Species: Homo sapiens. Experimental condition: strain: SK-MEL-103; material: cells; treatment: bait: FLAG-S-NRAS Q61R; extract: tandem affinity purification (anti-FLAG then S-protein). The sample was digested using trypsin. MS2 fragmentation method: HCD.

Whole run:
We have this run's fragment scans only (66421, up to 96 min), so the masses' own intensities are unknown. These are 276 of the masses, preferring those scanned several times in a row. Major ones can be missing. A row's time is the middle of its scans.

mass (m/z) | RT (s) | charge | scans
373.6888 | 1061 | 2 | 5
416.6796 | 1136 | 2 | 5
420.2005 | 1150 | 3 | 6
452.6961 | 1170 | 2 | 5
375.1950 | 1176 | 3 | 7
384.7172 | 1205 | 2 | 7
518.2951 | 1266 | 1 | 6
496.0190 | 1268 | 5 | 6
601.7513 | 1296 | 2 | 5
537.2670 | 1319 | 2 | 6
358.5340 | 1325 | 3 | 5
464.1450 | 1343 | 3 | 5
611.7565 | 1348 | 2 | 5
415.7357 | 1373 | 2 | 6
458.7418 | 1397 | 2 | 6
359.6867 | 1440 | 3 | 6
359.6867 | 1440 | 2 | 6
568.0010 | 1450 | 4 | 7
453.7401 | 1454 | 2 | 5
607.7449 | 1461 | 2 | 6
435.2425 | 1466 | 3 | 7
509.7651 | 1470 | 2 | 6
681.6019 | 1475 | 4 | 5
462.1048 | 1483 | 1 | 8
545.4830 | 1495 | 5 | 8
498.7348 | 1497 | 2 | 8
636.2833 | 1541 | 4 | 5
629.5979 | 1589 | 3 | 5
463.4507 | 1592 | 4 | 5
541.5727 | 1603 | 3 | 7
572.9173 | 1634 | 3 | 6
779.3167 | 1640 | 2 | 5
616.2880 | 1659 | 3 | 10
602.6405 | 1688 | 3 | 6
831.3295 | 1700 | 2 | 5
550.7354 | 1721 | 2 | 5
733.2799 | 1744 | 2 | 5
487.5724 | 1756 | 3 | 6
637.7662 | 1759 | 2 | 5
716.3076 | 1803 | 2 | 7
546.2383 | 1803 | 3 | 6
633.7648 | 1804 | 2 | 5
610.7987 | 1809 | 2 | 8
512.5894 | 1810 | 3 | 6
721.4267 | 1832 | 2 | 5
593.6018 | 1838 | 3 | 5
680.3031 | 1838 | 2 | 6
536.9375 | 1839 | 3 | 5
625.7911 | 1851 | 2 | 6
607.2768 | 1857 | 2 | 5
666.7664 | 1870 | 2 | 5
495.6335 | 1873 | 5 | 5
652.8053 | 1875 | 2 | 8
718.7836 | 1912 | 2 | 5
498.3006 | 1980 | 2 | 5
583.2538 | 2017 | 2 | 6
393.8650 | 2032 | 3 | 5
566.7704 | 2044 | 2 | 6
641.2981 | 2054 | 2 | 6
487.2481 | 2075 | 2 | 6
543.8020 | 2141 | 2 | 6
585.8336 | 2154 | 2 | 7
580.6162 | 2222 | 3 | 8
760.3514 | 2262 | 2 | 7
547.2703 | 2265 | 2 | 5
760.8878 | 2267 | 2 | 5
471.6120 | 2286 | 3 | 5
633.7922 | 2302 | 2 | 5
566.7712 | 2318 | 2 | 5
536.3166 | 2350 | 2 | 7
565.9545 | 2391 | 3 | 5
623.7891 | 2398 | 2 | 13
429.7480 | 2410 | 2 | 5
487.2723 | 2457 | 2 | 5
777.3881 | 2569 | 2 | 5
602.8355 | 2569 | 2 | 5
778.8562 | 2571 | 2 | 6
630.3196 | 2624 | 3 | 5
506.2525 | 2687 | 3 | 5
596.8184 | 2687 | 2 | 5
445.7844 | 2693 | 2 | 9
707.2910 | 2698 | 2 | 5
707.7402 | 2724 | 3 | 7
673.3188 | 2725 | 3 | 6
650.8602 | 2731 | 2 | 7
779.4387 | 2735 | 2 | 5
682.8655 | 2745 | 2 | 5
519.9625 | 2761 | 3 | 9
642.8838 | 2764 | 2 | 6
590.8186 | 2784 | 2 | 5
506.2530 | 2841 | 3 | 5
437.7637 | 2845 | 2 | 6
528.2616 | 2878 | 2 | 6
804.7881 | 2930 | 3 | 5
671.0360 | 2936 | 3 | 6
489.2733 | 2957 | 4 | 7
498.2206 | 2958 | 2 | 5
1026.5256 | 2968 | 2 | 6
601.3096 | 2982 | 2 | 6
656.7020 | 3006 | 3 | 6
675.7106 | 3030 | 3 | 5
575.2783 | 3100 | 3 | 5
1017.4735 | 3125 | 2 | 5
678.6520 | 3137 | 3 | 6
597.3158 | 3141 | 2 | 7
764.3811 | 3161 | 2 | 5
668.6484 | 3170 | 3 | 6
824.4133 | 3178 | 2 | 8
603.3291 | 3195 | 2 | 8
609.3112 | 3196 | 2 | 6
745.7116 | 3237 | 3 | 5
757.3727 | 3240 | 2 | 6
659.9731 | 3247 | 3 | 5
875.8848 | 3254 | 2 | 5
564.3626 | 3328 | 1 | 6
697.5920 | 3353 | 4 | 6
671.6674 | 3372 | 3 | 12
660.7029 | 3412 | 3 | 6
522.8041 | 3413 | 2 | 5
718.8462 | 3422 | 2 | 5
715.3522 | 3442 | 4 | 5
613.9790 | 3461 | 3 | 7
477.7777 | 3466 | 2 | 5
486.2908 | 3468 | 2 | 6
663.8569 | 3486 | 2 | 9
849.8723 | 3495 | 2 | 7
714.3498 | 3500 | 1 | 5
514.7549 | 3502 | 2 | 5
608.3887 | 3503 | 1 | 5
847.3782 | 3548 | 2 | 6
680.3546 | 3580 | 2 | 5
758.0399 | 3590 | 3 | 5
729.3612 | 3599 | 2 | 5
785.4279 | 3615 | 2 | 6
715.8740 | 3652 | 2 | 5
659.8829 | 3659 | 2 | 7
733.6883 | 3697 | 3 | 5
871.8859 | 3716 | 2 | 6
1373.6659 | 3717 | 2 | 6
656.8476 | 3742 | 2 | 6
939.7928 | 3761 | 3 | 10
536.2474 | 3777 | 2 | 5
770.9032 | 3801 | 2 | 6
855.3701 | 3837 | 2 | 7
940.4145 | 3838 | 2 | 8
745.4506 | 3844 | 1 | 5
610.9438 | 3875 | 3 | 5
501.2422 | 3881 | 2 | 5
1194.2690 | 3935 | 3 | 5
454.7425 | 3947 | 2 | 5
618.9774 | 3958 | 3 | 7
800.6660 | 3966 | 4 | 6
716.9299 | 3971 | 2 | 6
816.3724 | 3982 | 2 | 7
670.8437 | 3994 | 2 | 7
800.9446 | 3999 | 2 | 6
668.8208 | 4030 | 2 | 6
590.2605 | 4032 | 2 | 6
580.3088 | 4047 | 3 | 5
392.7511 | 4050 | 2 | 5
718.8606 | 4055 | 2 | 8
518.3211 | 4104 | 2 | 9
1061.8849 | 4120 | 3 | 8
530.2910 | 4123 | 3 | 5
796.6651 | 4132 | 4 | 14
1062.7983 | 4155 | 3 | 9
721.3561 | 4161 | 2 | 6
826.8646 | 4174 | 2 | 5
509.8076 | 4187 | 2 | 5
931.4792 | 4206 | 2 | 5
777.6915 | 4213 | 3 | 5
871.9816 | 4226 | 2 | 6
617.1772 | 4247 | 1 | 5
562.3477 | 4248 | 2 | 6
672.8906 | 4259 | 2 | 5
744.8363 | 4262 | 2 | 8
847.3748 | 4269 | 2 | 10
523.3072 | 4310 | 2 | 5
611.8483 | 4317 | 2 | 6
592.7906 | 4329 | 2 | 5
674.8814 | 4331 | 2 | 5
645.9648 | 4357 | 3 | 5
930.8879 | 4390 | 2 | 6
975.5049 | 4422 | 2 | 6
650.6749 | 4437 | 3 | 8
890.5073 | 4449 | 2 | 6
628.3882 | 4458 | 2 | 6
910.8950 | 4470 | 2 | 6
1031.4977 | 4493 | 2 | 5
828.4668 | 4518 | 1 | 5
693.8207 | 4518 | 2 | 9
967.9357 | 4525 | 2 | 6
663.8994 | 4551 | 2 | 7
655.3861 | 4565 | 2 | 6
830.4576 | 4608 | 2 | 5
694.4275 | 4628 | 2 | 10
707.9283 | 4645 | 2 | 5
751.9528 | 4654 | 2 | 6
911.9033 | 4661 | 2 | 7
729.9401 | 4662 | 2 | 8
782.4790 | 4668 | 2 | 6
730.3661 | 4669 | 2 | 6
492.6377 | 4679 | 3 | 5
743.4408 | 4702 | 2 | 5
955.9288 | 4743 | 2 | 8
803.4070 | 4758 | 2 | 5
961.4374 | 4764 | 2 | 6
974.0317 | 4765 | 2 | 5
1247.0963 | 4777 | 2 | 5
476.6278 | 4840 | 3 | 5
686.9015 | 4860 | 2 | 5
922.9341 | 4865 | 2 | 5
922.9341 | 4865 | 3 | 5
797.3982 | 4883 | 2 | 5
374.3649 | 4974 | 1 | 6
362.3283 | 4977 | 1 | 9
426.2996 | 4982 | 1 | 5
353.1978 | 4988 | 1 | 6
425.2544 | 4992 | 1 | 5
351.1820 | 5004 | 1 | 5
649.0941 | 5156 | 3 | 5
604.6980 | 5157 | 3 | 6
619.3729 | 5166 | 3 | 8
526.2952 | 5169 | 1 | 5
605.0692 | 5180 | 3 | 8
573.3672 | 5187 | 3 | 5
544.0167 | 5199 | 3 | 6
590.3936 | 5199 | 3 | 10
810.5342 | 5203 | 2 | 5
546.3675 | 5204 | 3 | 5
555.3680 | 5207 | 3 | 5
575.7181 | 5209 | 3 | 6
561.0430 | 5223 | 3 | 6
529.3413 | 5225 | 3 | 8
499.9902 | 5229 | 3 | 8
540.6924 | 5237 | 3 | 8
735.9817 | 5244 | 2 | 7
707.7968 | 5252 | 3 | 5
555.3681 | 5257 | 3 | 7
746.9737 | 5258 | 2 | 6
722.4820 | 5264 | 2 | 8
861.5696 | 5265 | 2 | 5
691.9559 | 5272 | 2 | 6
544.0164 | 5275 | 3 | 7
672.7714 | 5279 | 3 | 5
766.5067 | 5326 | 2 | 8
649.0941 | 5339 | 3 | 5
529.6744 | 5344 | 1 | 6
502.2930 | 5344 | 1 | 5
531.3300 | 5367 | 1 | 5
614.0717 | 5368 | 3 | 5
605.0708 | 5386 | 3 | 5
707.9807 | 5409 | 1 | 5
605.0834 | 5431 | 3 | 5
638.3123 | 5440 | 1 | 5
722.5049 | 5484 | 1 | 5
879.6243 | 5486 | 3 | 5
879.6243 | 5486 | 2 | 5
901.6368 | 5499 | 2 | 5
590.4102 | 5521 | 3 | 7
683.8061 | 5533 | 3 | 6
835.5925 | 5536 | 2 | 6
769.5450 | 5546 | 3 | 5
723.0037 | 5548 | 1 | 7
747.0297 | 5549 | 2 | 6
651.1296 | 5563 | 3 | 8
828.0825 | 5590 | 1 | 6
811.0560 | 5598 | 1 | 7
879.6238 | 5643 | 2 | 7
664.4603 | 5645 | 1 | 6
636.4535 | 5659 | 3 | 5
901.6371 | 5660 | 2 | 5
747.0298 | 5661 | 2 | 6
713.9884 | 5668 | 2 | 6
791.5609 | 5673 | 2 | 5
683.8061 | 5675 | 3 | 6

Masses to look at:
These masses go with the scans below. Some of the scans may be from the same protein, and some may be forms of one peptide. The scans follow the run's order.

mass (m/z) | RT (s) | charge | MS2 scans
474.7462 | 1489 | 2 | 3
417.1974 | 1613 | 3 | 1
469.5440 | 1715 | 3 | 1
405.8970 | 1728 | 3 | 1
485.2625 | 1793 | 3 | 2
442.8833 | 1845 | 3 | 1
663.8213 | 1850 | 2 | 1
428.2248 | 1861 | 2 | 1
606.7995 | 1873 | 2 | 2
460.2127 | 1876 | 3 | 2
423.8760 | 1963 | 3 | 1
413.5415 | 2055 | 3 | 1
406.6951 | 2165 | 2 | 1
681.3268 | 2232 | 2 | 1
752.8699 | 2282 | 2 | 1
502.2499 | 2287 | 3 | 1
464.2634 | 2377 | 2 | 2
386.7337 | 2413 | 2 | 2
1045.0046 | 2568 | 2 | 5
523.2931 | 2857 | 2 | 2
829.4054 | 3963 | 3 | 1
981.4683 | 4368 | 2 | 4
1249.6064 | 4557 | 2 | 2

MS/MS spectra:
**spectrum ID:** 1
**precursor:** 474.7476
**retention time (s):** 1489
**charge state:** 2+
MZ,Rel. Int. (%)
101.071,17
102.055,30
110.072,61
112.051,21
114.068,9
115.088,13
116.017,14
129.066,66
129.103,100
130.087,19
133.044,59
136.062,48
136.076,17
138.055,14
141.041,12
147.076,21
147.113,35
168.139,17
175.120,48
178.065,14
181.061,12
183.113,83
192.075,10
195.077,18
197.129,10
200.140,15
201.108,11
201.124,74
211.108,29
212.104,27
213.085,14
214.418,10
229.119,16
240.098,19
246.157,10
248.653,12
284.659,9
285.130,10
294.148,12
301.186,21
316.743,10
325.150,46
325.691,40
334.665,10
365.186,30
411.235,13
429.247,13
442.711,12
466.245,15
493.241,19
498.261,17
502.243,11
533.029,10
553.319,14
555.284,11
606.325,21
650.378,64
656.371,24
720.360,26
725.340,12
Call: EVNLQAM(ox)K, 0.99
Protein: Myosin-9 (MYH9, P35579)
Fragment ions: {"y1": 147.11, "y2": 294.15, "y3": 365.19, "y4": 493.24, "y5": 606.33, "y6": 720.36, "b2": 229.12, "y1-H2O": 129.10, "y1-NH3": 130.09, "y3-CH4SO": 301.19, "y4-CH4SO": 429.25, "y6-CH4SO": 656.37, "b2-H2O": 211.11, "b3-H2O": 325.15, "a1": 102.06, "a2": 201.12, "imm Q": 101.07}

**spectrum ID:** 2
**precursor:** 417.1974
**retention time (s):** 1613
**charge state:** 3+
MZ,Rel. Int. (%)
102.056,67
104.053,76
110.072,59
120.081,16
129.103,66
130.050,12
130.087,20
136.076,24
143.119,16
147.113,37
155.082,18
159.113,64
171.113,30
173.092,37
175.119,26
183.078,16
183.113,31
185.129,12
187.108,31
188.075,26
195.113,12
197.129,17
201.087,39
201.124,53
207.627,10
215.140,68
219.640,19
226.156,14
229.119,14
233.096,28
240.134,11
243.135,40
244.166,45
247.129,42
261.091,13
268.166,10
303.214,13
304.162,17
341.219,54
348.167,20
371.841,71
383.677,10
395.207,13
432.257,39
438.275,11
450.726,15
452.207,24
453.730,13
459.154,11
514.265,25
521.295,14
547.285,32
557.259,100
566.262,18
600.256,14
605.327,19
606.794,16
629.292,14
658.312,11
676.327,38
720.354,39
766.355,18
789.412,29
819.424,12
Call: MEAELEDERK, 0.99
Protein: Myosin-9 (MYH9, P35579)
Fragment ions: {"y1": 147.11, "y2": 303.21, "y3": 432.26, "y4": 547.29, "y5": 676.33, "y6": 789.41, "y6^2": 395.21, "b2": 261.09, "y1-H2O": 129.10, "y1-NH3": 130.09, "y3-H2O^2": 207.63, "y5-H2O": 658.31, "y7-H2O^2": 450.73, "a2": 233.10, "imm E": 102.06, "imm M": 104.05}

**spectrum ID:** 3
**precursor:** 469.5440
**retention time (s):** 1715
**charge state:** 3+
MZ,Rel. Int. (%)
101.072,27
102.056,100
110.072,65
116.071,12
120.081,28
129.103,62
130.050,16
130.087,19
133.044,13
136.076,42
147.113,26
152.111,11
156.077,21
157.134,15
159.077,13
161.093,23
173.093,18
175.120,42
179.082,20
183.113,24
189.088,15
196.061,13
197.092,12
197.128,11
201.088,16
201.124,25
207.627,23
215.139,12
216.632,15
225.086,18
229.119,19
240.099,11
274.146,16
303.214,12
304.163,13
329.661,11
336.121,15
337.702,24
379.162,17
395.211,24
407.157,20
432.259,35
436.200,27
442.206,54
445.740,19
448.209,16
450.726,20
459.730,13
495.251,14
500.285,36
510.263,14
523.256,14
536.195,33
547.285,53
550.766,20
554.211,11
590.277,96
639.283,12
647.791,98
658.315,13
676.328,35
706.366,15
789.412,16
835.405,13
Relative to scan 2, this peptide measures about 157.04 Da heavier. Recurring here: scan 2's y1, y2, y3, y4, y5, y6 and y6^2.
Call: (fo)-EMEAELEDERK, 0.80
Protein: Myosin-9 (MYH9, P35579), if the peptide is right
Fragment ions: {"y1": 147.11, "y2": 303.21, "y2^2": 152.11, "y3": 432.26, "y3^2": 216.63, "y4": 547.29, "y4^2": 274.15, "y5": 676.33, "y6": 789.41, "y6^2": 395.21, "y7^2": 459.73, "y8^2": 495.25, "y1-H2O": 129.10, "y1-NH3": 130.09, "y3-H2O^2": 207.63, "y5-H2O": 658.32, "y5-H2O^2": 329.66, "y7-H2O^2": 450.73, "y9-H2O^2": 550.77, "a1": 130.05, "imm E": 102.06}

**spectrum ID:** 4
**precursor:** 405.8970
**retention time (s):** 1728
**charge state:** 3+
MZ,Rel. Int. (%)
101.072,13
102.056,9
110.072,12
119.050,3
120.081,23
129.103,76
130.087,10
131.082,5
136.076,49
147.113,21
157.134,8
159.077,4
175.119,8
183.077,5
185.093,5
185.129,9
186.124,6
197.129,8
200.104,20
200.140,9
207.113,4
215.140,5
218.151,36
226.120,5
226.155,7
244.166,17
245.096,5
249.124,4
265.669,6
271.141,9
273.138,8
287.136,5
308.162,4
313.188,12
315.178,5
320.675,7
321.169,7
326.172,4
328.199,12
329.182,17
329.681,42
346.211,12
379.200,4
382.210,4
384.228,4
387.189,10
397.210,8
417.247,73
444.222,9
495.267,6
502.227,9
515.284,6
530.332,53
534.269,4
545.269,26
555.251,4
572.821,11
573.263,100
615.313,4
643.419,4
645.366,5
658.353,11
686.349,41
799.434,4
Call: ASREEILAQAK, 0.99
Protein: Myosin-9 (MYH9, P35579)
Fragment ions: {"y1": 147.11, "y2": 218.15, "y3": 346.21, "y4": 417.25, "y5": 530.33, "y5^2": 265.67, "y6": 643.42, "y10^2": 572.82, "b2": 159.08, "b3": 315.18, "b4": 444.22, "b5": 573.26, "b5^2": 287.14, "b6": 686.35, "b7": 799.43, "y1-H2O": 129.10, "y1-NH3": 130.09, "y2-H2O": 200.14, "y3-H2O": 328.20, "y3-NH3": 329.18, "b5-H2O": 555.25, "a2": 131.08, "a5": 545.27, "a6": 658.35, "internal-LA-CO": 157.13, "internal-LA": 185.13, "internal-AQ": 200.10, "internal-AQA": 271.14, "internal-LAQ": 313.19, "internal-LAQA": 384.23, "internal-SREE": 502.23, "imm Q": 101.07, "imm E": 102.06}

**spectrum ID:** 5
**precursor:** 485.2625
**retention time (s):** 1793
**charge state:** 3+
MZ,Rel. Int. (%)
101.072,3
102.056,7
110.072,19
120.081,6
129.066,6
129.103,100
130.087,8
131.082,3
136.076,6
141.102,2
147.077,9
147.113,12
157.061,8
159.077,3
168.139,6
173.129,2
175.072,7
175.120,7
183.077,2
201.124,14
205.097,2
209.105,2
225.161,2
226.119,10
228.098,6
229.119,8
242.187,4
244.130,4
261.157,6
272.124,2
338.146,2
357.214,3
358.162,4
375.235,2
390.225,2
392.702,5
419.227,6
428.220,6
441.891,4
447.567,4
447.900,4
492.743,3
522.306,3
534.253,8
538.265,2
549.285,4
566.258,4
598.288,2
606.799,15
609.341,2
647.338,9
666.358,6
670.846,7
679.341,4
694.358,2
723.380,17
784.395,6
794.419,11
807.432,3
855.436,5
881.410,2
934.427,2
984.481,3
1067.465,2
Call: LKDLEAHIDSANK, 0.99
Protein: Myosin-9 (MYH9, P35579)
Fragment ions: {"y1": 147.11, "y2": 261.16, "y2^2": 131.08, "y4": 419.23, "y5": 534.25, "y6": 647.34, "y7": 784.40, "y7^2": 392.70, "y8": 855.44, "y8^2": 428.22, "y9": 984.48, "y9^2": 492.74, "y10^2": 549.29, "y11^2": 606.80, "y12^2": 670.85, "y12^3": 447.57, "b2": 242.19, "b3": 357.21, "b7": 807.43, "y1-H2O": 129.10, "y1-NH3": 130.09, "y2-NH3": 244.13, "y11-NH3^2": 598.29, "b2-NH3": 225.16, "internal-EAH": 338.15, "internal-DLE": 358.16, "imm E": 102.06, "imm H": 110.07, "y12^3 isotope": 447.90}

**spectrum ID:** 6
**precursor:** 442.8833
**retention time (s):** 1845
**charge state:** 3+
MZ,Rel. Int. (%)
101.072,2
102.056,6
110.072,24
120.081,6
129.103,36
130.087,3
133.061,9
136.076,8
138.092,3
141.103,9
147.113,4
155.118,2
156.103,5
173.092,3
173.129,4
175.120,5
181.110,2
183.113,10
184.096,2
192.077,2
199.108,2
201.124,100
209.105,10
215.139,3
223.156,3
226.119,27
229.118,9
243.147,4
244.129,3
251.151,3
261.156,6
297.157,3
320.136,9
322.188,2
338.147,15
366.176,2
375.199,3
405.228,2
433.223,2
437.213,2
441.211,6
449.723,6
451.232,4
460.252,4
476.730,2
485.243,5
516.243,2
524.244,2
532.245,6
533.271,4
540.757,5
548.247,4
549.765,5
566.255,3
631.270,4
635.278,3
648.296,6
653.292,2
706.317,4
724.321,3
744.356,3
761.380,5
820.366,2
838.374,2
Call: DLEAHIDSANKN, 0.99
Protein: Myosin-9 (MYH9, P35579)
Fragment ions: {"y1": 133.06, "y2": 261.16, "y3": 375.20, "y5": 533.27, "y6": 648.30, "y7": 761.38, "y8^2": 449.72, "y9^2": 485.24, "y10^2": 549.77, "b2": 229.12, "b5": 566.26, "b8^2": 441.21, "b9^2": 476.73, "y2-H2O": 243.15, "y2-NH3": 244.13, "y5-NH3": 516.24, "y6-NH3": 631.27, "y7-NH3": 744.36, "y10-H2O^2": 540.76, "b5-H2O": 548.25, "a2": 201.12, "prec-NH3^3": 437.21, "internal-AH-CO": 181.11, "internal-AH": 209.11, "internal-HI-CO": 223.16, "internal-HI": 251.15, "internal-EAH-H2O": 320.14, "internal-AHI": 322.19, "internal-EAH": 338.15, "internal-HID": 366.18, "internal-LEAH": 451.23, "imm E": 102.06, "imm H": 110.07}

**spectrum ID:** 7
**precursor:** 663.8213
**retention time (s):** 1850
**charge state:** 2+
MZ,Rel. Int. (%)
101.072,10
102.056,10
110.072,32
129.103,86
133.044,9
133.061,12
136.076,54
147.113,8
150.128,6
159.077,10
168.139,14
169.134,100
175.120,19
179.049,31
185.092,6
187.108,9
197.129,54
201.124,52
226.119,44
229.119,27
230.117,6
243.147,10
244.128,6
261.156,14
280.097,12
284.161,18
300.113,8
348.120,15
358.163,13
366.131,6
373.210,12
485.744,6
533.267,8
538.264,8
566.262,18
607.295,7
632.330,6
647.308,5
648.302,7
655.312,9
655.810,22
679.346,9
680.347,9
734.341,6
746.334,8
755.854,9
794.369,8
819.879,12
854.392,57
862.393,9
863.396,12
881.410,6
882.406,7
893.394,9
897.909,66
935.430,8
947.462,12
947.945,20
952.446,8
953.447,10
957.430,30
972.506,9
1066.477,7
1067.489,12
The same neutral mass as scan 6, at another charge and at about the same time. The peaks in common include scan 6's b2, b5, y1, y2, y5 and y6.
Call: DLEAHIDSANKN, 0.99
Protein: Myosin-9 (MYH9, P35579)
Fragment ions: {"y1": 133.06, "y2": 261.16, "y5": 533.27, "y6": 648.30, "b2": 229.12, "b3": 358.16, "b5": 566.26, "b6": 679.35, "b7": 794.37, "b8": 881.41, "b9": 952.45, "b10": 1066.48, "y2-H2O": 243.15, "y2-NH3": 244.13, "b8-H2O": 863.40, "a2": 201.12, "a5": 538.26, "prec-NH3^2": 655.31, "imm E": 102.06, "imm H": 110.07, "b8 isotope": 882.41}

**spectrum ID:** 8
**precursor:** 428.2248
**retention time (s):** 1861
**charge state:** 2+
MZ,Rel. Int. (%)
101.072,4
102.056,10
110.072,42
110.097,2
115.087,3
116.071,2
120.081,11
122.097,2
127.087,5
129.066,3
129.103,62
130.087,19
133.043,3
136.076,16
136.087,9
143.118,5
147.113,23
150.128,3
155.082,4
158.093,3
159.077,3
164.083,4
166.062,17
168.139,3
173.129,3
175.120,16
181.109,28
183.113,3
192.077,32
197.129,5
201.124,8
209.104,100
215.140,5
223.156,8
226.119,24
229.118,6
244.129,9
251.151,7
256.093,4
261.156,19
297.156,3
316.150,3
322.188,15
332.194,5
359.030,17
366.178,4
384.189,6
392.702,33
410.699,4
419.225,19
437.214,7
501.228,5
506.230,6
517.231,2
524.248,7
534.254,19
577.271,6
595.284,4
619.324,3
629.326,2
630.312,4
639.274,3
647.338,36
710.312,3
Relative to scan 5, this peptide measures about 598.33 Da lighter. Recurring here: scan 5's y1, y2, y4, y5, y6 and y7^2. Moved by the same mass: scan 5's b7 to 209.10 (b2 here).
Call: AHIDSANK, 0.99
Protein: Myosin-9 (MYH9, P35579)
Fragment ions: {"y1": 147.11, "y2": 261.16, "y3": 332.19, "y4": 419.23, "y5": 534.25, "y6": 647.34, "y7^2": 392.70, "b2": 209.10, "b3": 322.19, "b4": 437.21, "b5": 524.25, "b6": 595.28, "y1-H2O": 129.10, "y1-NH3": 130.09, "y2-NH3": 244.13, "y5-NH3": 517.23, "y6-H2O": 629.33, "y6-NH3": 630.31, "y7-NH3^2": 384.19, "b6-H2O": 577.27, "a2": 181.11, "internal-SA": 159.08, "internal-ID-CO": 201.12, "internal-HI-CO": 223.16, "internal-ID": 229.12, "internal-HI": 251.15, "internal-IDS": 316.15, "internal-HID": 366.18, "imm H": 110.07}

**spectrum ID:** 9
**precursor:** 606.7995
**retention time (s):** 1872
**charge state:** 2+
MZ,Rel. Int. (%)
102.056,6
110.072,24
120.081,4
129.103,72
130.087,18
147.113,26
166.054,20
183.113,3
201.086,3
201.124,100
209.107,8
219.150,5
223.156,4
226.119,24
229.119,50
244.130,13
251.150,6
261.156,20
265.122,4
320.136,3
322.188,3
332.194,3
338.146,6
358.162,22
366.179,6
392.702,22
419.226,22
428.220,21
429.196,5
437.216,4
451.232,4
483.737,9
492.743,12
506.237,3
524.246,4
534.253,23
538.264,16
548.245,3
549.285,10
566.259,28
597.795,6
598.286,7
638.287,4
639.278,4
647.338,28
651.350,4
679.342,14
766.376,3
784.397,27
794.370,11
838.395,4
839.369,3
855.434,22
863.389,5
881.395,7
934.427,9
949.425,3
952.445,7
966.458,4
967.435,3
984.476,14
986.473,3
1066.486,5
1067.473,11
Relative to scan 7, this peptide measures about 114.04 Da lighter. Recurring here: that scan's b2, b3, b5, b6, b7, b8, b9 and b10. Moved by the same mass: scan 7's y2 to 147.11 (y1 here), y5 to 419.23 (y4 here), y6 to 534.25 (y5 here).
Call: DLEAHIDSANK, 0.99
Protein: Myosin-9 (MYH9, P35579)
Fragment ions: {"y1": 147.11, "y2": 261.16, "y3": 332.19, "y4": 419.23, "y5": 534.25, "y6": 647.34, "y7": 784.40, "y7^2": 392.70, "y8": 855.43, "y8^2": 428.22, "y9": 984.48, "y9^2": 492.74, "y10^2": 549.29, "b2": 229.12, "b3": 358.16, "b4": 429.20, "b5": 566.26, "b6": 679.34, "b7": 794.37, "b8": 881.40, "b9": 952.45, "b10": 1066.49, "y1-H2O": 129.10, "y1-NH3": 130.09, "y2-NH3": 244.13, "y9-H2O": 966.46, "y9-H2O^2": 483.74, "b5-H2O": 548.25, "b8-H2O": 863.39, "b9-H2O": 934.43, "a2": 201.12, "a5": 538.26, "a6": 651.35, "a7": 766.38, "prec-H2O^2": 597.80, "prec-NH3^2": 598.29, "internal-EA": 201.09, "internal-HI-CO": 223.16, "internal-HI": 251.15, "internal-EAH-H2O": 320.14, "internal-AHI": 322.19, "internal-EAH": 338.15, "internal-HID": 366.18, "internal-AHID": 437.22, "internal-LEAH": 451.23, "imm E": 102.06, "imm H": 110.07}

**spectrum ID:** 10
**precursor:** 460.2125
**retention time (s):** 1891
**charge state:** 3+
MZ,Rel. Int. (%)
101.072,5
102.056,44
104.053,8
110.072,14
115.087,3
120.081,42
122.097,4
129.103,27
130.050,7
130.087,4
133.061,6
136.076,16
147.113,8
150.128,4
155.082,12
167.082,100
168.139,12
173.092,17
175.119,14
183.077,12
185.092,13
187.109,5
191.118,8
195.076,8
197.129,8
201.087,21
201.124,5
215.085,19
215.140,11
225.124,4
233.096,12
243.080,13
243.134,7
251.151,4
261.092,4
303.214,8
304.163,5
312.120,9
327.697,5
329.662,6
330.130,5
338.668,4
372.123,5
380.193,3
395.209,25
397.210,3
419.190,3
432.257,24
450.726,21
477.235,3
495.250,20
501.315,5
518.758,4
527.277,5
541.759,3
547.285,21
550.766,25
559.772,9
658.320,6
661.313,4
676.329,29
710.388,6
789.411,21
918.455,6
Relative to scan 2, the neutral mass is about 129.05 Da heavier. Recurring here: that scan's y1, y2, y3, y4, y5, y6 and y6^2.
Call: EMEAELEDERK, 0.99
Protein: Myosin-9 (MYH9, P35579)
Fragment ions: {"y1": 147.11, "y2": 303.21, "y3": 432.26, "y4": 547.29, "y5": 676.33, "y5^2": 338.67, "y6": 789.41, "y6^2": 395.21, "y7": 918.46, "y8^2": 495.25, "y9^2": 559.77, "b2": 261.09, "y1-H2O": 129.10, "y1-NH3": 130.09, "y5-H2O": 658.32, "y5-H2O^2": 329.66, "y7-H2O^2": 450.73, "y9-H2O^2": 550.77, "b2-H2O": 243.08, "b3-H2O": 372.12, "a1": 102.06, "a2": 233.10, "internal-EA-CO": 173.09, "internal-EA-H2O": 183.08, "internal-EA": 201.09, "internal-EL-CO": 215.14, "internal-EL-H2O": 225.12, "internal-EL": 243.13, "internal-EAE-H2O": 312.12, "internal-EAE": 330.13, "imm M": 104.05}

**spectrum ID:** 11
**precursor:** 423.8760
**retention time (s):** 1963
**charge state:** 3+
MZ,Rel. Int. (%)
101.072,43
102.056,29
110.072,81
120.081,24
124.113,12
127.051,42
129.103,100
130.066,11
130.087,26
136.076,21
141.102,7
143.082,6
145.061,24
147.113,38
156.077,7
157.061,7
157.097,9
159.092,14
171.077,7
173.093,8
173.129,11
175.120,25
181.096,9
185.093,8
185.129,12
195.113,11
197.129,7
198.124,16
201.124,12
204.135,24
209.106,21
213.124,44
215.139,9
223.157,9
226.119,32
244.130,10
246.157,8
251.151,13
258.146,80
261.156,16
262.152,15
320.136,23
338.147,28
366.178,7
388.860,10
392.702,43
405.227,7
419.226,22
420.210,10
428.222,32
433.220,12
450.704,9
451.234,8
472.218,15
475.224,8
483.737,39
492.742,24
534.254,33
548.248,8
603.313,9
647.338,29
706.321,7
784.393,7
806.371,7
Against scan 9, the neutral mass is about 57.02 Da heavier. The peaks in common include that scan's y2, y4, y5, y6, y7, y7^2, y8^2 and y9^2.
Call: (cam)-DLEAHIDSANK, 0.60 / D(cam)LEAHIDSANK, 0.10
The site of the modification is ambiguous.
Protein: Myosin-9 (MYH9, P35579), if the peptide is right
Fragment ions, taking the likeliest candidate: {"y1": 147.11, "y2": 261.16, "y4": 419.23, "y5": 534.25, "y6": 647.34, "y7": 784.39, "y7^2": 392.70, "y8^2": 428.22, "y9^2": 492.74, "y1-H2O": 129.10, "y1-NH3": 130.09, "y2-NH3": 244.13, "y9-H2O^2": 483.74, "a1": 145.06, "a2": 258.15, "internal-EAH-H2O": 320.14, "internal-EAH": 338.15, "internal-HID": 366.18, "internal-LEAH": 451.23, "imm E": 102.06, "imm H": 110.07}

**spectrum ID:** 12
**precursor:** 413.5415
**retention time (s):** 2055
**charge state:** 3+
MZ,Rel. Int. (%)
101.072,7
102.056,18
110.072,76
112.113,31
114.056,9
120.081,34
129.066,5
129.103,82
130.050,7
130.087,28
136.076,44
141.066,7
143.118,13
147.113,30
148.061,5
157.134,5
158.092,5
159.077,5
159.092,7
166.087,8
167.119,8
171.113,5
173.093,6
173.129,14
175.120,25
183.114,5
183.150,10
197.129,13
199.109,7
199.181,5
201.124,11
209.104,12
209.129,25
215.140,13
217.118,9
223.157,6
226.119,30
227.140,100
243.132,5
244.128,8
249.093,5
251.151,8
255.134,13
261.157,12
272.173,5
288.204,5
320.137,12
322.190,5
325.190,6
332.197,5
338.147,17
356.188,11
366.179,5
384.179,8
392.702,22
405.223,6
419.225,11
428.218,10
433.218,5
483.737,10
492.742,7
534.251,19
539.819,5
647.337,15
Against scan 9, this peptide measures about 26.02 Da heavier. Recurring here: scan 9's y2, y3, y4, y5, y6, y7^2, y8^2 and y9^2. Moved by the same mass: scan 9's b2 to 255.13, b3 to 384.18.
Call: (+26)-DLEAHIDSANK, 0.85
Protein: Myosin-9 (MYH9, P35579)
Fragment ions: {"y1": 147.11, "y2": 261.16, "y3": 332.20, "y4": 419.23, "y5": 534.25, "y6": 647.34, "y7^2": 392.70, "y8^2": 428.22, "y9^2": 492.74, "b2": 255.13, "b3": 384.18, "y1-H2O": 129.10, "y1-NH3": 130.09, "y2-NH3": 244.13, "y9-H2O^2": 483.74, "a1": 114.06, "a2": 227.14, "a3": 356.19, "internal-SA-H2O": 141.07, "internal-SA": 159.08, "internal-AH": 209.10, "internal-HI-CO": 223.16, "internal-HI": 251.15, "internal-EAH-H2O": 320.14, "internal-AHI": 322.19, "internal-EAH": 338.15, "internal-HID": 366.18, "imm E": 102.06, "imm H": 110.07}

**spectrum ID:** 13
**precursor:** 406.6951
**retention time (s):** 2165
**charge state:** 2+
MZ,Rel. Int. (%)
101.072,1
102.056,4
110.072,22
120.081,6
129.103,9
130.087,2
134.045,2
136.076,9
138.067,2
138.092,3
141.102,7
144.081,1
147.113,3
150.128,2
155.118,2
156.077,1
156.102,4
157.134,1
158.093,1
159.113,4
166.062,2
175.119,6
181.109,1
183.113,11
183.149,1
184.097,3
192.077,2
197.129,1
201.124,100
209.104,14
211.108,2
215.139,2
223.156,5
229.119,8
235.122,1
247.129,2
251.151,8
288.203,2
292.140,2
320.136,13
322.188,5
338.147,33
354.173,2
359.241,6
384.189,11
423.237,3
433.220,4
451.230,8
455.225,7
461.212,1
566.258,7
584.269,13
Against scan 9, the neutral mass is about 400.21 Da lighter. Recurring here: that scan's b2 and b5. Shifted by that mass: that scan's y5 to 134.05 (y1 here), y6 to 247.13 (y2 here), y7 to 384.19 (y3 here), y8 to 455.23 (y4 here), y9 to 584.27 (y5 here).
Call: DLEAHID, 0.98
Protein: Myosin-9 (MYH9, P35579)
Fragment ions: {"y1": 134.05, "y2": 247.13, "y3": 384.19, "y4": 455.23, "y5": 584.27, "b2": 229.12, "b5": 566.26, "b2-H2O": 211.11, "a2": 201.12, "internal-AH-CO": 181.11, "internal-AH": 209.10, "internal-HI-CO": 223.16, "internal-HI": 251.15, "internal-EAH-H2O": 320.14, "internal-AHI": 322.19, "internal-EAH": 338.15, "internal-LEAH": 451.23, "imm E": 102.06, "imm H": 110.07}

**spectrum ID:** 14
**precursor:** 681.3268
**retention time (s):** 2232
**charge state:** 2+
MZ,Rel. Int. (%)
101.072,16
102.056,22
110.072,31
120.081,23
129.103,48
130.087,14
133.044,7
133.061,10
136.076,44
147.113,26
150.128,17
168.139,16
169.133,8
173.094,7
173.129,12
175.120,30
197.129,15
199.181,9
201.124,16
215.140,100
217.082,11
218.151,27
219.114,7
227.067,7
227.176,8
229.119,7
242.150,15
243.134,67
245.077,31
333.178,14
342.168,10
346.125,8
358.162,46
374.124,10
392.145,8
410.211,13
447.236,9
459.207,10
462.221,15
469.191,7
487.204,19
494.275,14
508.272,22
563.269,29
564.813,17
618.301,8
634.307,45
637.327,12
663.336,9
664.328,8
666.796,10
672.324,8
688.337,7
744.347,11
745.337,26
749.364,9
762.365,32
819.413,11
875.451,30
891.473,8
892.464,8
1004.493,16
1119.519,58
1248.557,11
Call: LEDELQATEDAK, 0.99
Protein: Myosin-9 (MYH9, P35579) (or a close relative)
Fragment ions: {"y1": 147.11, "y2": 218.15, "y3": 333.18, "y4": 462.22, "y5": 563.27, "y6": 634.31, "y7": 762.37, "y8": 875.45, "y9": 1004.49, "y10": 1119.52, "y11": 1248.56, "b2": 243.13, "b3": 358.16, "b4": 487.20, "y1-H2O": 129.10, "y1-NH3": 130.09, "y2-NH3": 201.12, "y7-H2O": 744.35, "y7-NH3": 745.34, "b4-H2O": 469.19, "a2": 215.14, "a4": 459.21, "prec-H2O^2": 672.32, "internal-AT": 173.09, "internal-ED-CO": 217.08, "internal-ED-H2O": 227.07, "internal-LQ": 242.15, "internal-ED": 245.08, "internal-TED": 346.13, "imm Q": 101.07, "imm E": 102.06}

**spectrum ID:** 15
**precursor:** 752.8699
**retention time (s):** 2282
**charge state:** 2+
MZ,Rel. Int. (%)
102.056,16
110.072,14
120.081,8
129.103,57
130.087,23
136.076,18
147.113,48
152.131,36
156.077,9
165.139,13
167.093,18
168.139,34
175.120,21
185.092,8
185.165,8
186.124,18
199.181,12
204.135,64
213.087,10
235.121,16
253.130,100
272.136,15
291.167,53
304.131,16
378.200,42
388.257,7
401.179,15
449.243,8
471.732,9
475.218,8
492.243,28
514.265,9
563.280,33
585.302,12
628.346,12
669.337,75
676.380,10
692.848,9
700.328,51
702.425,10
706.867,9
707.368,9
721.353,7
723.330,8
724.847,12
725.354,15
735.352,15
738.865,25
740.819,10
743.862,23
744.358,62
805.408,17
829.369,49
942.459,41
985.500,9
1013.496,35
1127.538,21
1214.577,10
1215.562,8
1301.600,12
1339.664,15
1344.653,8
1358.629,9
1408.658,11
Call: RDELADEIANSSGK, 0.99
Protein: Myosin-9 (MYH9, P35579)
Fragment ions: {"y1": 147.11, "y2": 204.14, "y3": 291.17, "y4": 378.20, "y5": 492.24, "y6": 563.28, "y8": 805.41, "b2": 272.14, "b3": 401.18, "b4": 514.27, "b5": 585.30, "b6": 700.33, "b7": 829.37, "b8": 942.46, "b8^2": 471.73, "b9": 1013.50, "b10": 1127.54, "b11": 1214.58, "b12": 1301.60, "b13": 1358.63, "y1-H2O": 129.10, "y1-NH3": 130.09, "y2-H2O": 186.12, "y5-NH3": 475.22, "a9": 985.50, "prec-H2O^2": 743.86, "prec-NH3^2": 744.36, "imm E": 102.06}

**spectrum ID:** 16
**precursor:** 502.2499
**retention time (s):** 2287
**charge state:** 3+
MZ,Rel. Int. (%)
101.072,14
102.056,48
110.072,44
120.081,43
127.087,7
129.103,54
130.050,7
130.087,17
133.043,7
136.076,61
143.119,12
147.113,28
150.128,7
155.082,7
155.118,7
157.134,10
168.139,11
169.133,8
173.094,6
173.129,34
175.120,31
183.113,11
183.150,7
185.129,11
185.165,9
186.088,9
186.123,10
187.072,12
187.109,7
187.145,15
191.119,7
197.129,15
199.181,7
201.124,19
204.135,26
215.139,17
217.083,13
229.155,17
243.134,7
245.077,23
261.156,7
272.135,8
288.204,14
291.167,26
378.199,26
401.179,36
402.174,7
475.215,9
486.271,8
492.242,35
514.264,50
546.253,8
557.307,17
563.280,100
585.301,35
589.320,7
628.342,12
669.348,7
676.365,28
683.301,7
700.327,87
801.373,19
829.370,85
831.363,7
The same neutral mass as scan 15, in a different charge state and at about the same time. The peaks in common include scan 15's b6, b7, y1, y2, y3, y4, y5 and y6.
Call: RDELADEIANSSGK, 0.99
Protein: Myosin-9 (MYH9, P35579)
Fragment ions: {"y1": 147.11, "y2": 204.14, "y3": 291.17, "y4": 378.20, "y5": 492.24, "y6": 563.28, "y7": 676.37, "b2": 272.14, "b3": 401.18, "b4": 514.26, "b5": 585.30, "b6": 700.33, "b7": 829.37, "y1-H2O": 129.10, "y1-NH3": 130.09, "y2-H2O": 186.12, "y2-NH3": 187.11, "y5-NH3": 475.22, "y6-NH3": 546.25, "b6-NH3": 683.30, "a4": 486.27, "a5": 557.31, "a7": 801.37, "internal-LA-CO": 157.13, "internal-LA": 185.13, "internal-AN": 186.09, "internal-AD": 187.07, "internal-EL-CO": 215.14, "internal-DE-CO": 217.08, "internal-EL": 243.13, "internal-DE": 245.08, "imm E": 102.06}

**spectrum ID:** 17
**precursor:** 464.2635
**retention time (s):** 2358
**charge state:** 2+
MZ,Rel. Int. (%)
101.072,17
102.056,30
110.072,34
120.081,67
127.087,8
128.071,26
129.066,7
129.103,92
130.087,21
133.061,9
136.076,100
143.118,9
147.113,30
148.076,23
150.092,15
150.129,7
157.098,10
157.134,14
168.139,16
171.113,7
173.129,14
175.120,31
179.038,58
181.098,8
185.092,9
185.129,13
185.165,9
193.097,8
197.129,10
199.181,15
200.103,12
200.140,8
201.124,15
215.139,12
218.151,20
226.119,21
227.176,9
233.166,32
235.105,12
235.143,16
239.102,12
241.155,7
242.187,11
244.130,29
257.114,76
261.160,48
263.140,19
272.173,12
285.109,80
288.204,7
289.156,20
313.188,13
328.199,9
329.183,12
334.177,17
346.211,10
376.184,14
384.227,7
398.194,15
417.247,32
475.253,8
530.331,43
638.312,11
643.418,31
Relative to scan 4, this peptide measures about 288.16 Da lighter. Shared peaks include that scan's y1, y2, y3, y4, y5 and y6. Shifted by that mass: that scan's b5 to 285.11 (b2 here), b6 to 398.19 (b3 here).
Call: (+26)-EEILAQAK, 0.90
Protein: Myosin-9 (MYH9, P35579)
Fragment ions: {"y1": 147.11, "y2": 218.15, "y3": 346.21, "y4": 417.25, "y5": 530.33, "y6": 643.42, "b2": 285.11, "b3": 398.19, "y1-H2O": 129.10, "y1-NH3": 130.09, "y2-H2O": 200.14, "y2-NH3": 201.12, "y3-H2O": 328.20, "y3-NH3": 329.18, "a1": 128.07, "a2": 257.11, "internal-LAQ": 313.19, "internal-LAQA": 384.23, "imm Q": 101.07, "imm E": 102.06}

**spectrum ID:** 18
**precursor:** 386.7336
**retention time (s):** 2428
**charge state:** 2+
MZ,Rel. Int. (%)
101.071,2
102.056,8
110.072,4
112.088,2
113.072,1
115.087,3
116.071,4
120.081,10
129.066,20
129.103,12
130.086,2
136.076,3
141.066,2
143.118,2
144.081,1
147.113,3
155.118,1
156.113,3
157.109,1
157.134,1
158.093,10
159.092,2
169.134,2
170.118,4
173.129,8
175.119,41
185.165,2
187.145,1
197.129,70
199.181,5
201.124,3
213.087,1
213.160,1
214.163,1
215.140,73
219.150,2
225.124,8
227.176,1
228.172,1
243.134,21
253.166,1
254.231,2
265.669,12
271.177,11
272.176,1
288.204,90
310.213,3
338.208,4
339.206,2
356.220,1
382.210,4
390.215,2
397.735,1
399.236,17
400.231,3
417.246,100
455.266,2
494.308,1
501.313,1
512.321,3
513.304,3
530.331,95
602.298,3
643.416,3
Call: EILAQAK, 0.45 / ELLGNVK, 0.30 / ELLQAAK, 0.15
More than one sequence is compatible with the scan.
Protein: Myosin-9 (MYH9, P35579), if the peptide is right
Fragment ions, taking the likeliest candidate: {"y1": 147.11, "y4": 417.25, "y5": 530.33, "y5^2": 265.67, "y6": 643.42, "b2": 243.13, "b3": 356.22, "y1-H2O": 129.10, "y1-NH3": 130.09, "y2-NH3": 201.12, "y4-H2O": 399.24, "y5-NH3": 513.30, "b2-H2O": 225.12, "b3-H2O": 338.21, "a1": 102.06, "a2": 215.14, "internal-IL-CO": 199.18, "internal-IL": 227.18, "imm Q": 101.07}

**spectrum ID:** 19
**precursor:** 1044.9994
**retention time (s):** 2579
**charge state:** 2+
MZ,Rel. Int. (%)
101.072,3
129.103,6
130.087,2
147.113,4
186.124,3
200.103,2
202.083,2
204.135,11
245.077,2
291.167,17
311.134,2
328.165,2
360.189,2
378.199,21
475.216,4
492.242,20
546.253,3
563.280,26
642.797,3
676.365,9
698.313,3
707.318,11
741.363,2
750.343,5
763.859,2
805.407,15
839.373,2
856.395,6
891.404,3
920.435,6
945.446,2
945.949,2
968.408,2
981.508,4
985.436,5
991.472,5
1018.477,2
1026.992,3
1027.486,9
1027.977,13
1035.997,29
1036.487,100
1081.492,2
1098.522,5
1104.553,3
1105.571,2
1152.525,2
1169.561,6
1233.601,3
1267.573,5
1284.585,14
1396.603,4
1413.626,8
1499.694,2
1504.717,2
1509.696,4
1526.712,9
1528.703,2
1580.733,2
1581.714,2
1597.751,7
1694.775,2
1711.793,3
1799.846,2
Against scan 16, this peptide measures about 584.26 Da heavier. Shared peaks include scan 16's y1, y2, y3, y4, y5, y6 and y7. Shifted by that mass: that scan's b2 to 856.40 (b7 here), b3 to 985.44 (b8 here), b4 to 1098.52 (b9 here), b5 to 1169.56 (b10 here), b6 to 1284.59 (b11 here).
Call: QAQQERDELADEIANSSGK, 0.99
Protein: Myosin-9 (MYH9, P35579)
Fragment ions: {"y1": 147.11, "y2": 204.14, "y3": 291.17, "y4": 378.20, "y5": 492.24, "y6": 563.28, "y7": 676.37, "y8": 805.41, "y9": 920.44, "y10": 991.47, "y11": 1104.55, "y12": 1233.60, "y14": 1504.72, "y17^2": 945.45, "b2": 200.10, "b3": 328.17, "b6": 741.36, "b7": 856.40, "b8": 985.44, "b9": 1098.52, "b10": 1169.56, "b11": 1284.59, "b11^2": 642.80, "b12": 1413.63, "b12^2": 707.32, "b13": 1526.71, "b13^2": 763.86, "b14": 1597.75, "b15": 1711.79, "y1-H2O": 129.10, "y1-NH3": 130.09, "y2-H2O": 186.12, "y4-H2O": 360.19, "y5-NH3": 475.22, "y6-NH3": 546.25, "b3-NH3": 311.13, "b7-NH3": 839.37, "b8-NH3": 968.41, "b9-NH3": 1081.49, "b10-NH3": 1152.53, "b12-NH3": 1396.60, "b12-H2O^2": 698.31, "b13-NH3": 1509.70, "b14-NH3": 1580.73, "b15-NH3": 1694.78, "b16-NH3^2": 891.40, "a1": 101.07, "prec-H2O^2": 1036.00, "prec-NH3^2": 1036.49, "internal-NS": 202.08, "internal-DE": 245.08, "y17^2 isotope": 945.95}

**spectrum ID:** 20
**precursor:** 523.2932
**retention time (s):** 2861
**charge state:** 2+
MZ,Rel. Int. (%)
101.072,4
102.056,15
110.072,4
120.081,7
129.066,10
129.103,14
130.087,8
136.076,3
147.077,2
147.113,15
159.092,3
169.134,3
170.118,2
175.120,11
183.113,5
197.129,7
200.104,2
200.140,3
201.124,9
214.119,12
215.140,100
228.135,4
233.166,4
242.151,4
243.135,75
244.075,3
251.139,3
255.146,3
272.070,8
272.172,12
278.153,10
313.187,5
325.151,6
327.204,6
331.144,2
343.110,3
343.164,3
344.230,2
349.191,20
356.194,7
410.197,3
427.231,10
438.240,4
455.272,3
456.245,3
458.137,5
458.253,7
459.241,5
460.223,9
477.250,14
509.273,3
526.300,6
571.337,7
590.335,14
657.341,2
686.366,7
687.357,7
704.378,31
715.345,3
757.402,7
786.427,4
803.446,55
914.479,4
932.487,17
Call: LEVNLQAMK, 0.99
Protein: Myosin-9 (MYH9, P35579)
Fragment ions: {"y1": 147.11, "y2": 278.15, "y3": 349.19, "y4": 477.25, "y5": 590.34, "y6": 704.38, "y7": 803.45, "y8": 932.49, "b2": 243.14, "b4": 456.25, "y1-H2O": 129.10, "y1-NH3": 130.09, "y4-H2O": 459.24, "y4-NH3": 460.22, "y6-NH3": 687.36, "y7-NH3": 786.43, "y8-H2O": 914.48, "b4-H2O": 438.24, "a2": 215.14, "internal-QA": 200.10, "internal-NL-CO": 200.14, "internal-VN": 214.12, "internal-NL": 228.14, "internal-LQ": 242.15, "internal-LQA": 313.19, "internal-EVN-H2O": 325.15, "internal-VNL": 327.20, "internal-QAM": 331.14, "internal-EVN": 343.16, "internal-NLQ": 356.19, "internal-NLQA": 427.23, "imm Q": 101.07, "imm E": 102.06}

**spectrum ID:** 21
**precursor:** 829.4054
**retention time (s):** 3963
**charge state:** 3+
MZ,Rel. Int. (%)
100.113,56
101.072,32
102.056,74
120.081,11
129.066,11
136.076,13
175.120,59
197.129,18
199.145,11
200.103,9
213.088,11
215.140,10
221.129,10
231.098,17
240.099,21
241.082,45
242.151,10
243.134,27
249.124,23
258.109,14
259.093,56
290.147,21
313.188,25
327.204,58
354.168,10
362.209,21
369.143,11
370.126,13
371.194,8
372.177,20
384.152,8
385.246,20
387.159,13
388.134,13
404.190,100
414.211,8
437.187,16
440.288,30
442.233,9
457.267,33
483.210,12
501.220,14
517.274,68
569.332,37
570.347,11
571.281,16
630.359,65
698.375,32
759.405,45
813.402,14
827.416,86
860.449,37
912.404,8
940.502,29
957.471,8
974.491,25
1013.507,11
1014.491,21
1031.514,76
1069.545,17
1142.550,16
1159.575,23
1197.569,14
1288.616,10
Call: unidentified

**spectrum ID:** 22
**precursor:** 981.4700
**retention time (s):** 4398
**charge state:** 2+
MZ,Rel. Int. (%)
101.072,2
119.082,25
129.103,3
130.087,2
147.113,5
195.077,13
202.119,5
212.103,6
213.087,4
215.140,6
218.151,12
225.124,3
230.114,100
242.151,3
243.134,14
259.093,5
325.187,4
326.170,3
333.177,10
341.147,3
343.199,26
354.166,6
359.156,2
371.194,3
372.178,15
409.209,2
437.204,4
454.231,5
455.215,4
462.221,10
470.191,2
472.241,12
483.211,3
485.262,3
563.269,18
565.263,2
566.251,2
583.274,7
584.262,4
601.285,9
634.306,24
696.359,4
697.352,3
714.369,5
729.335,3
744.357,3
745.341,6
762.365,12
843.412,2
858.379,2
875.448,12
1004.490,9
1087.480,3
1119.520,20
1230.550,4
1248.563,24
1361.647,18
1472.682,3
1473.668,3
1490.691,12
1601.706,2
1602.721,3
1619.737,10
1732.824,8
Against scan 14, the neutral mass is about 600.29 Da heavier. The peaks in common include that scan's y4, y5, y6, y7, y8, y9, y10 and y11. Moved by the same mass: scan 14's b2 to 843.41 (b7 here), b4 to 1087.48 (b9 here).
Call: TQLEELEDELQATEDAK, 0.99
Protein: Myosin-9 (MYH9, P35579) (or a close relative)
Fragment ions: {"y1": 147.11, "y2": 218.15, "y3": 333.18, "y4": 462.22, "y5": 563.27, "y6": 634.31, "y7": 762.37, "y8": 875.45, "y9": 1004.49, "y10": 1119.52, "y11": 1248.56, "y12": 1361.65, "y13": 1490.69, "y14": 1619.74, "y15": 1732.82, "b2": 230.11, "b3": 343.20, "b4": 472.24, "b5": 601.29, "b6": 714.37, "b7": 843.41, "b9": 1087.48, "y1-H2O": 129.10, "y1-NH3": 130.09, "y7-H2O": 744.36, "y7-NH3": 745.34, "y11-H2O": 1230.55, "y13-H2O": 1472.68, "y13-NH3": 1473.67, "y14-NH3": 1602.72, "b2-H2O": 212.10, "b2-NH3": 213.09, "b3-H2O": 325.19, "b3-NH3": 326.17, "b4-H2O": 454.23, "b4-NH3": 455.22, "b5-H2O": 583.27, "b5-NH3": 584.26, "b6-H2O": 696.36, "a2": 202.12, "internal-LE-CO": 215.14, "internal-LE-H2O": 225.12, "internal-QL": 242.15, "internal-LE": 243.13, "internal-EE": 259.09, "internal-LEE-H2O": 354.17, "internal-QLE": 371.19, "internal-LEE": 372.18, "internal-LEEL": 485.26, "imm Q": 101.07}

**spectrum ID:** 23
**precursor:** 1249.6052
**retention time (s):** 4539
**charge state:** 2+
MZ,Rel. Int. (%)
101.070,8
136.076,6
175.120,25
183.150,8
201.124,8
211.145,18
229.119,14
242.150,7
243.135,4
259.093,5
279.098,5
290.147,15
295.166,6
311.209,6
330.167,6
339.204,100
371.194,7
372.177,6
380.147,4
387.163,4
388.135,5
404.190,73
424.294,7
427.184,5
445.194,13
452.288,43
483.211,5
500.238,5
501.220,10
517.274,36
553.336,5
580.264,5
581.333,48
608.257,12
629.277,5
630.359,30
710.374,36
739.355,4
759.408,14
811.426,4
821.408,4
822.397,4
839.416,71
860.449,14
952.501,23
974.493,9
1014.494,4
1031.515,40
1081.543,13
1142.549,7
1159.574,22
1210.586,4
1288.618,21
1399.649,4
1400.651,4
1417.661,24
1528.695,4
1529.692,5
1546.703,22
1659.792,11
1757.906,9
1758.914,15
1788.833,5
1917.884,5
Call: (+26)-IAQLEEELEEEQGNTELINDR, 0.90
Protein: Myosin-9 (MYH9, P35579)
Fragment ions: {"y1": 175.12, "y2": 290.15, "y3": 404.19, "y4": 517.27, "y5": 630.36, "y6": 759.41, "y7": 860.45, "y8": 974.49, "y9": 1031.52, "y10": 1159.57, "y11": 1288.62, "y12": 1417.66, "y13": 1546.70, "y14": 1659.79, "y15": 1788.83, "y16": 1917.88, "b2": 211.15, "b3": 339.20, "b4": 452.29, "b5": 581.33, "b6": 710.37, "b7": 839.42, "b8": 952.50, "b9": 1081.54, "b10": 1210.59, "y3-NH3": 387.16, "y9-NH3": 1014.49, "y10-NH3": 1142.55, "y12-H2O": 1399.65, "y13-H2O": 1528.70, "b7-H2O": 821.41, "b7-NH3": 822.40, "a2": 183.15, "a3": 311.21, "a4": 424.29, "a5": 553.34, "a7": 811.43, "internal-QL": 242.15, "internal-LE": 243.14, "internal-EE": 259.09, "internal-QLE": 371.19, "internal-LEE": 372.18, "internal-EEE": 388.14, "internal-QLEE": 500.24, "internal-LEEE": 501.22, "imm Q": 101.07, "y12-H2O isotope": 1400.65, "y13-H2O isotope": 1529.69}

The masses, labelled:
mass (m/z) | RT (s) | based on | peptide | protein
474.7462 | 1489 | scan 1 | EVNLQAM(ox)K | MYH9
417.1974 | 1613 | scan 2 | MEAELEDERK | MYH9
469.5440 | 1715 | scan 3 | (fo)-EMEAELEDERK (uncertain) | MYH9, if the peptide is right
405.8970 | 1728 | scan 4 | ASREEILAQAK | MYH9
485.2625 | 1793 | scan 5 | LKDLEAHIDSANK | MYH9
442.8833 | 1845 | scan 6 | DLEAHIDSANKN | MYH9
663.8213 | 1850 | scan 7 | DLEAHIDSANKN | MYH9
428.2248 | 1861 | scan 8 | AHIDSANK | MYH9
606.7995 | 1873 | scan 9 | DLEAHIDSANK | MYH9
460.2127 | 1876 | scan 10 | EMEAELEDERK | MYH9
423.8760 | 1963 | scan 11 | (cam)-DLEAHIDSANK (uncertain) | MYH9, if the peptide is right
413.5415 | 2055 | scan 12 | (+26)-DLEAHIDSANK | MYH9
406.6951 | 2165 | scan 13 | DLEAHID | MYH9
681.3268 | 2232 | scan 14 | LEDELQATEDAK | MYH9 (or a close relative)
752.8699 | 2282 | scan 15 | RDELADEIANSSGK | MYH9
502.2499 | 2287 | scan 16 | RDELADEIANSSGK | MYH9
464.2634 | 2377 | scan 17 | (+26)-EEILAQAK | MYH9
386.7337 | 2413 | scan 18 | EILAQAK (only a guess) | MYH9, if the peptide is right
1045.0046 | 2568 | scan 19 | QAQQERDELADEIANSSGK | MYH9
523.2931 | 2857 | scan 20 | LEVNLQAMK | MYH9
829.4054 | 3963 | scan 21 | not assigned | -
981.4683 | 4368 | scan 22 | TQLEELEDELQATEDAK | MYH9 (or a close relative)
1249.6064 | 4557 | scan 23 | (+26)-IAQLEEELEEEQGNTELINDR | MYH9

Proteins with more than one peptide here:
- Scans 1, 2, 4, 5, 6, 7, 8, 9, 10, 12, 13, 14, 15, 16, 17, 19, 20, 22 and 23: 16 peptides of Myosin-9 (MYH9, P35579). These scans cover residues 1539-1555, 1558-1566, 1593-1603, 1619-1632, 1659-1669, 1698-1716 and 1731-1751 of its 1960 residues. 2 of the peptides could also come from a close relative. Scans 3, 11 and 18 may belong here too.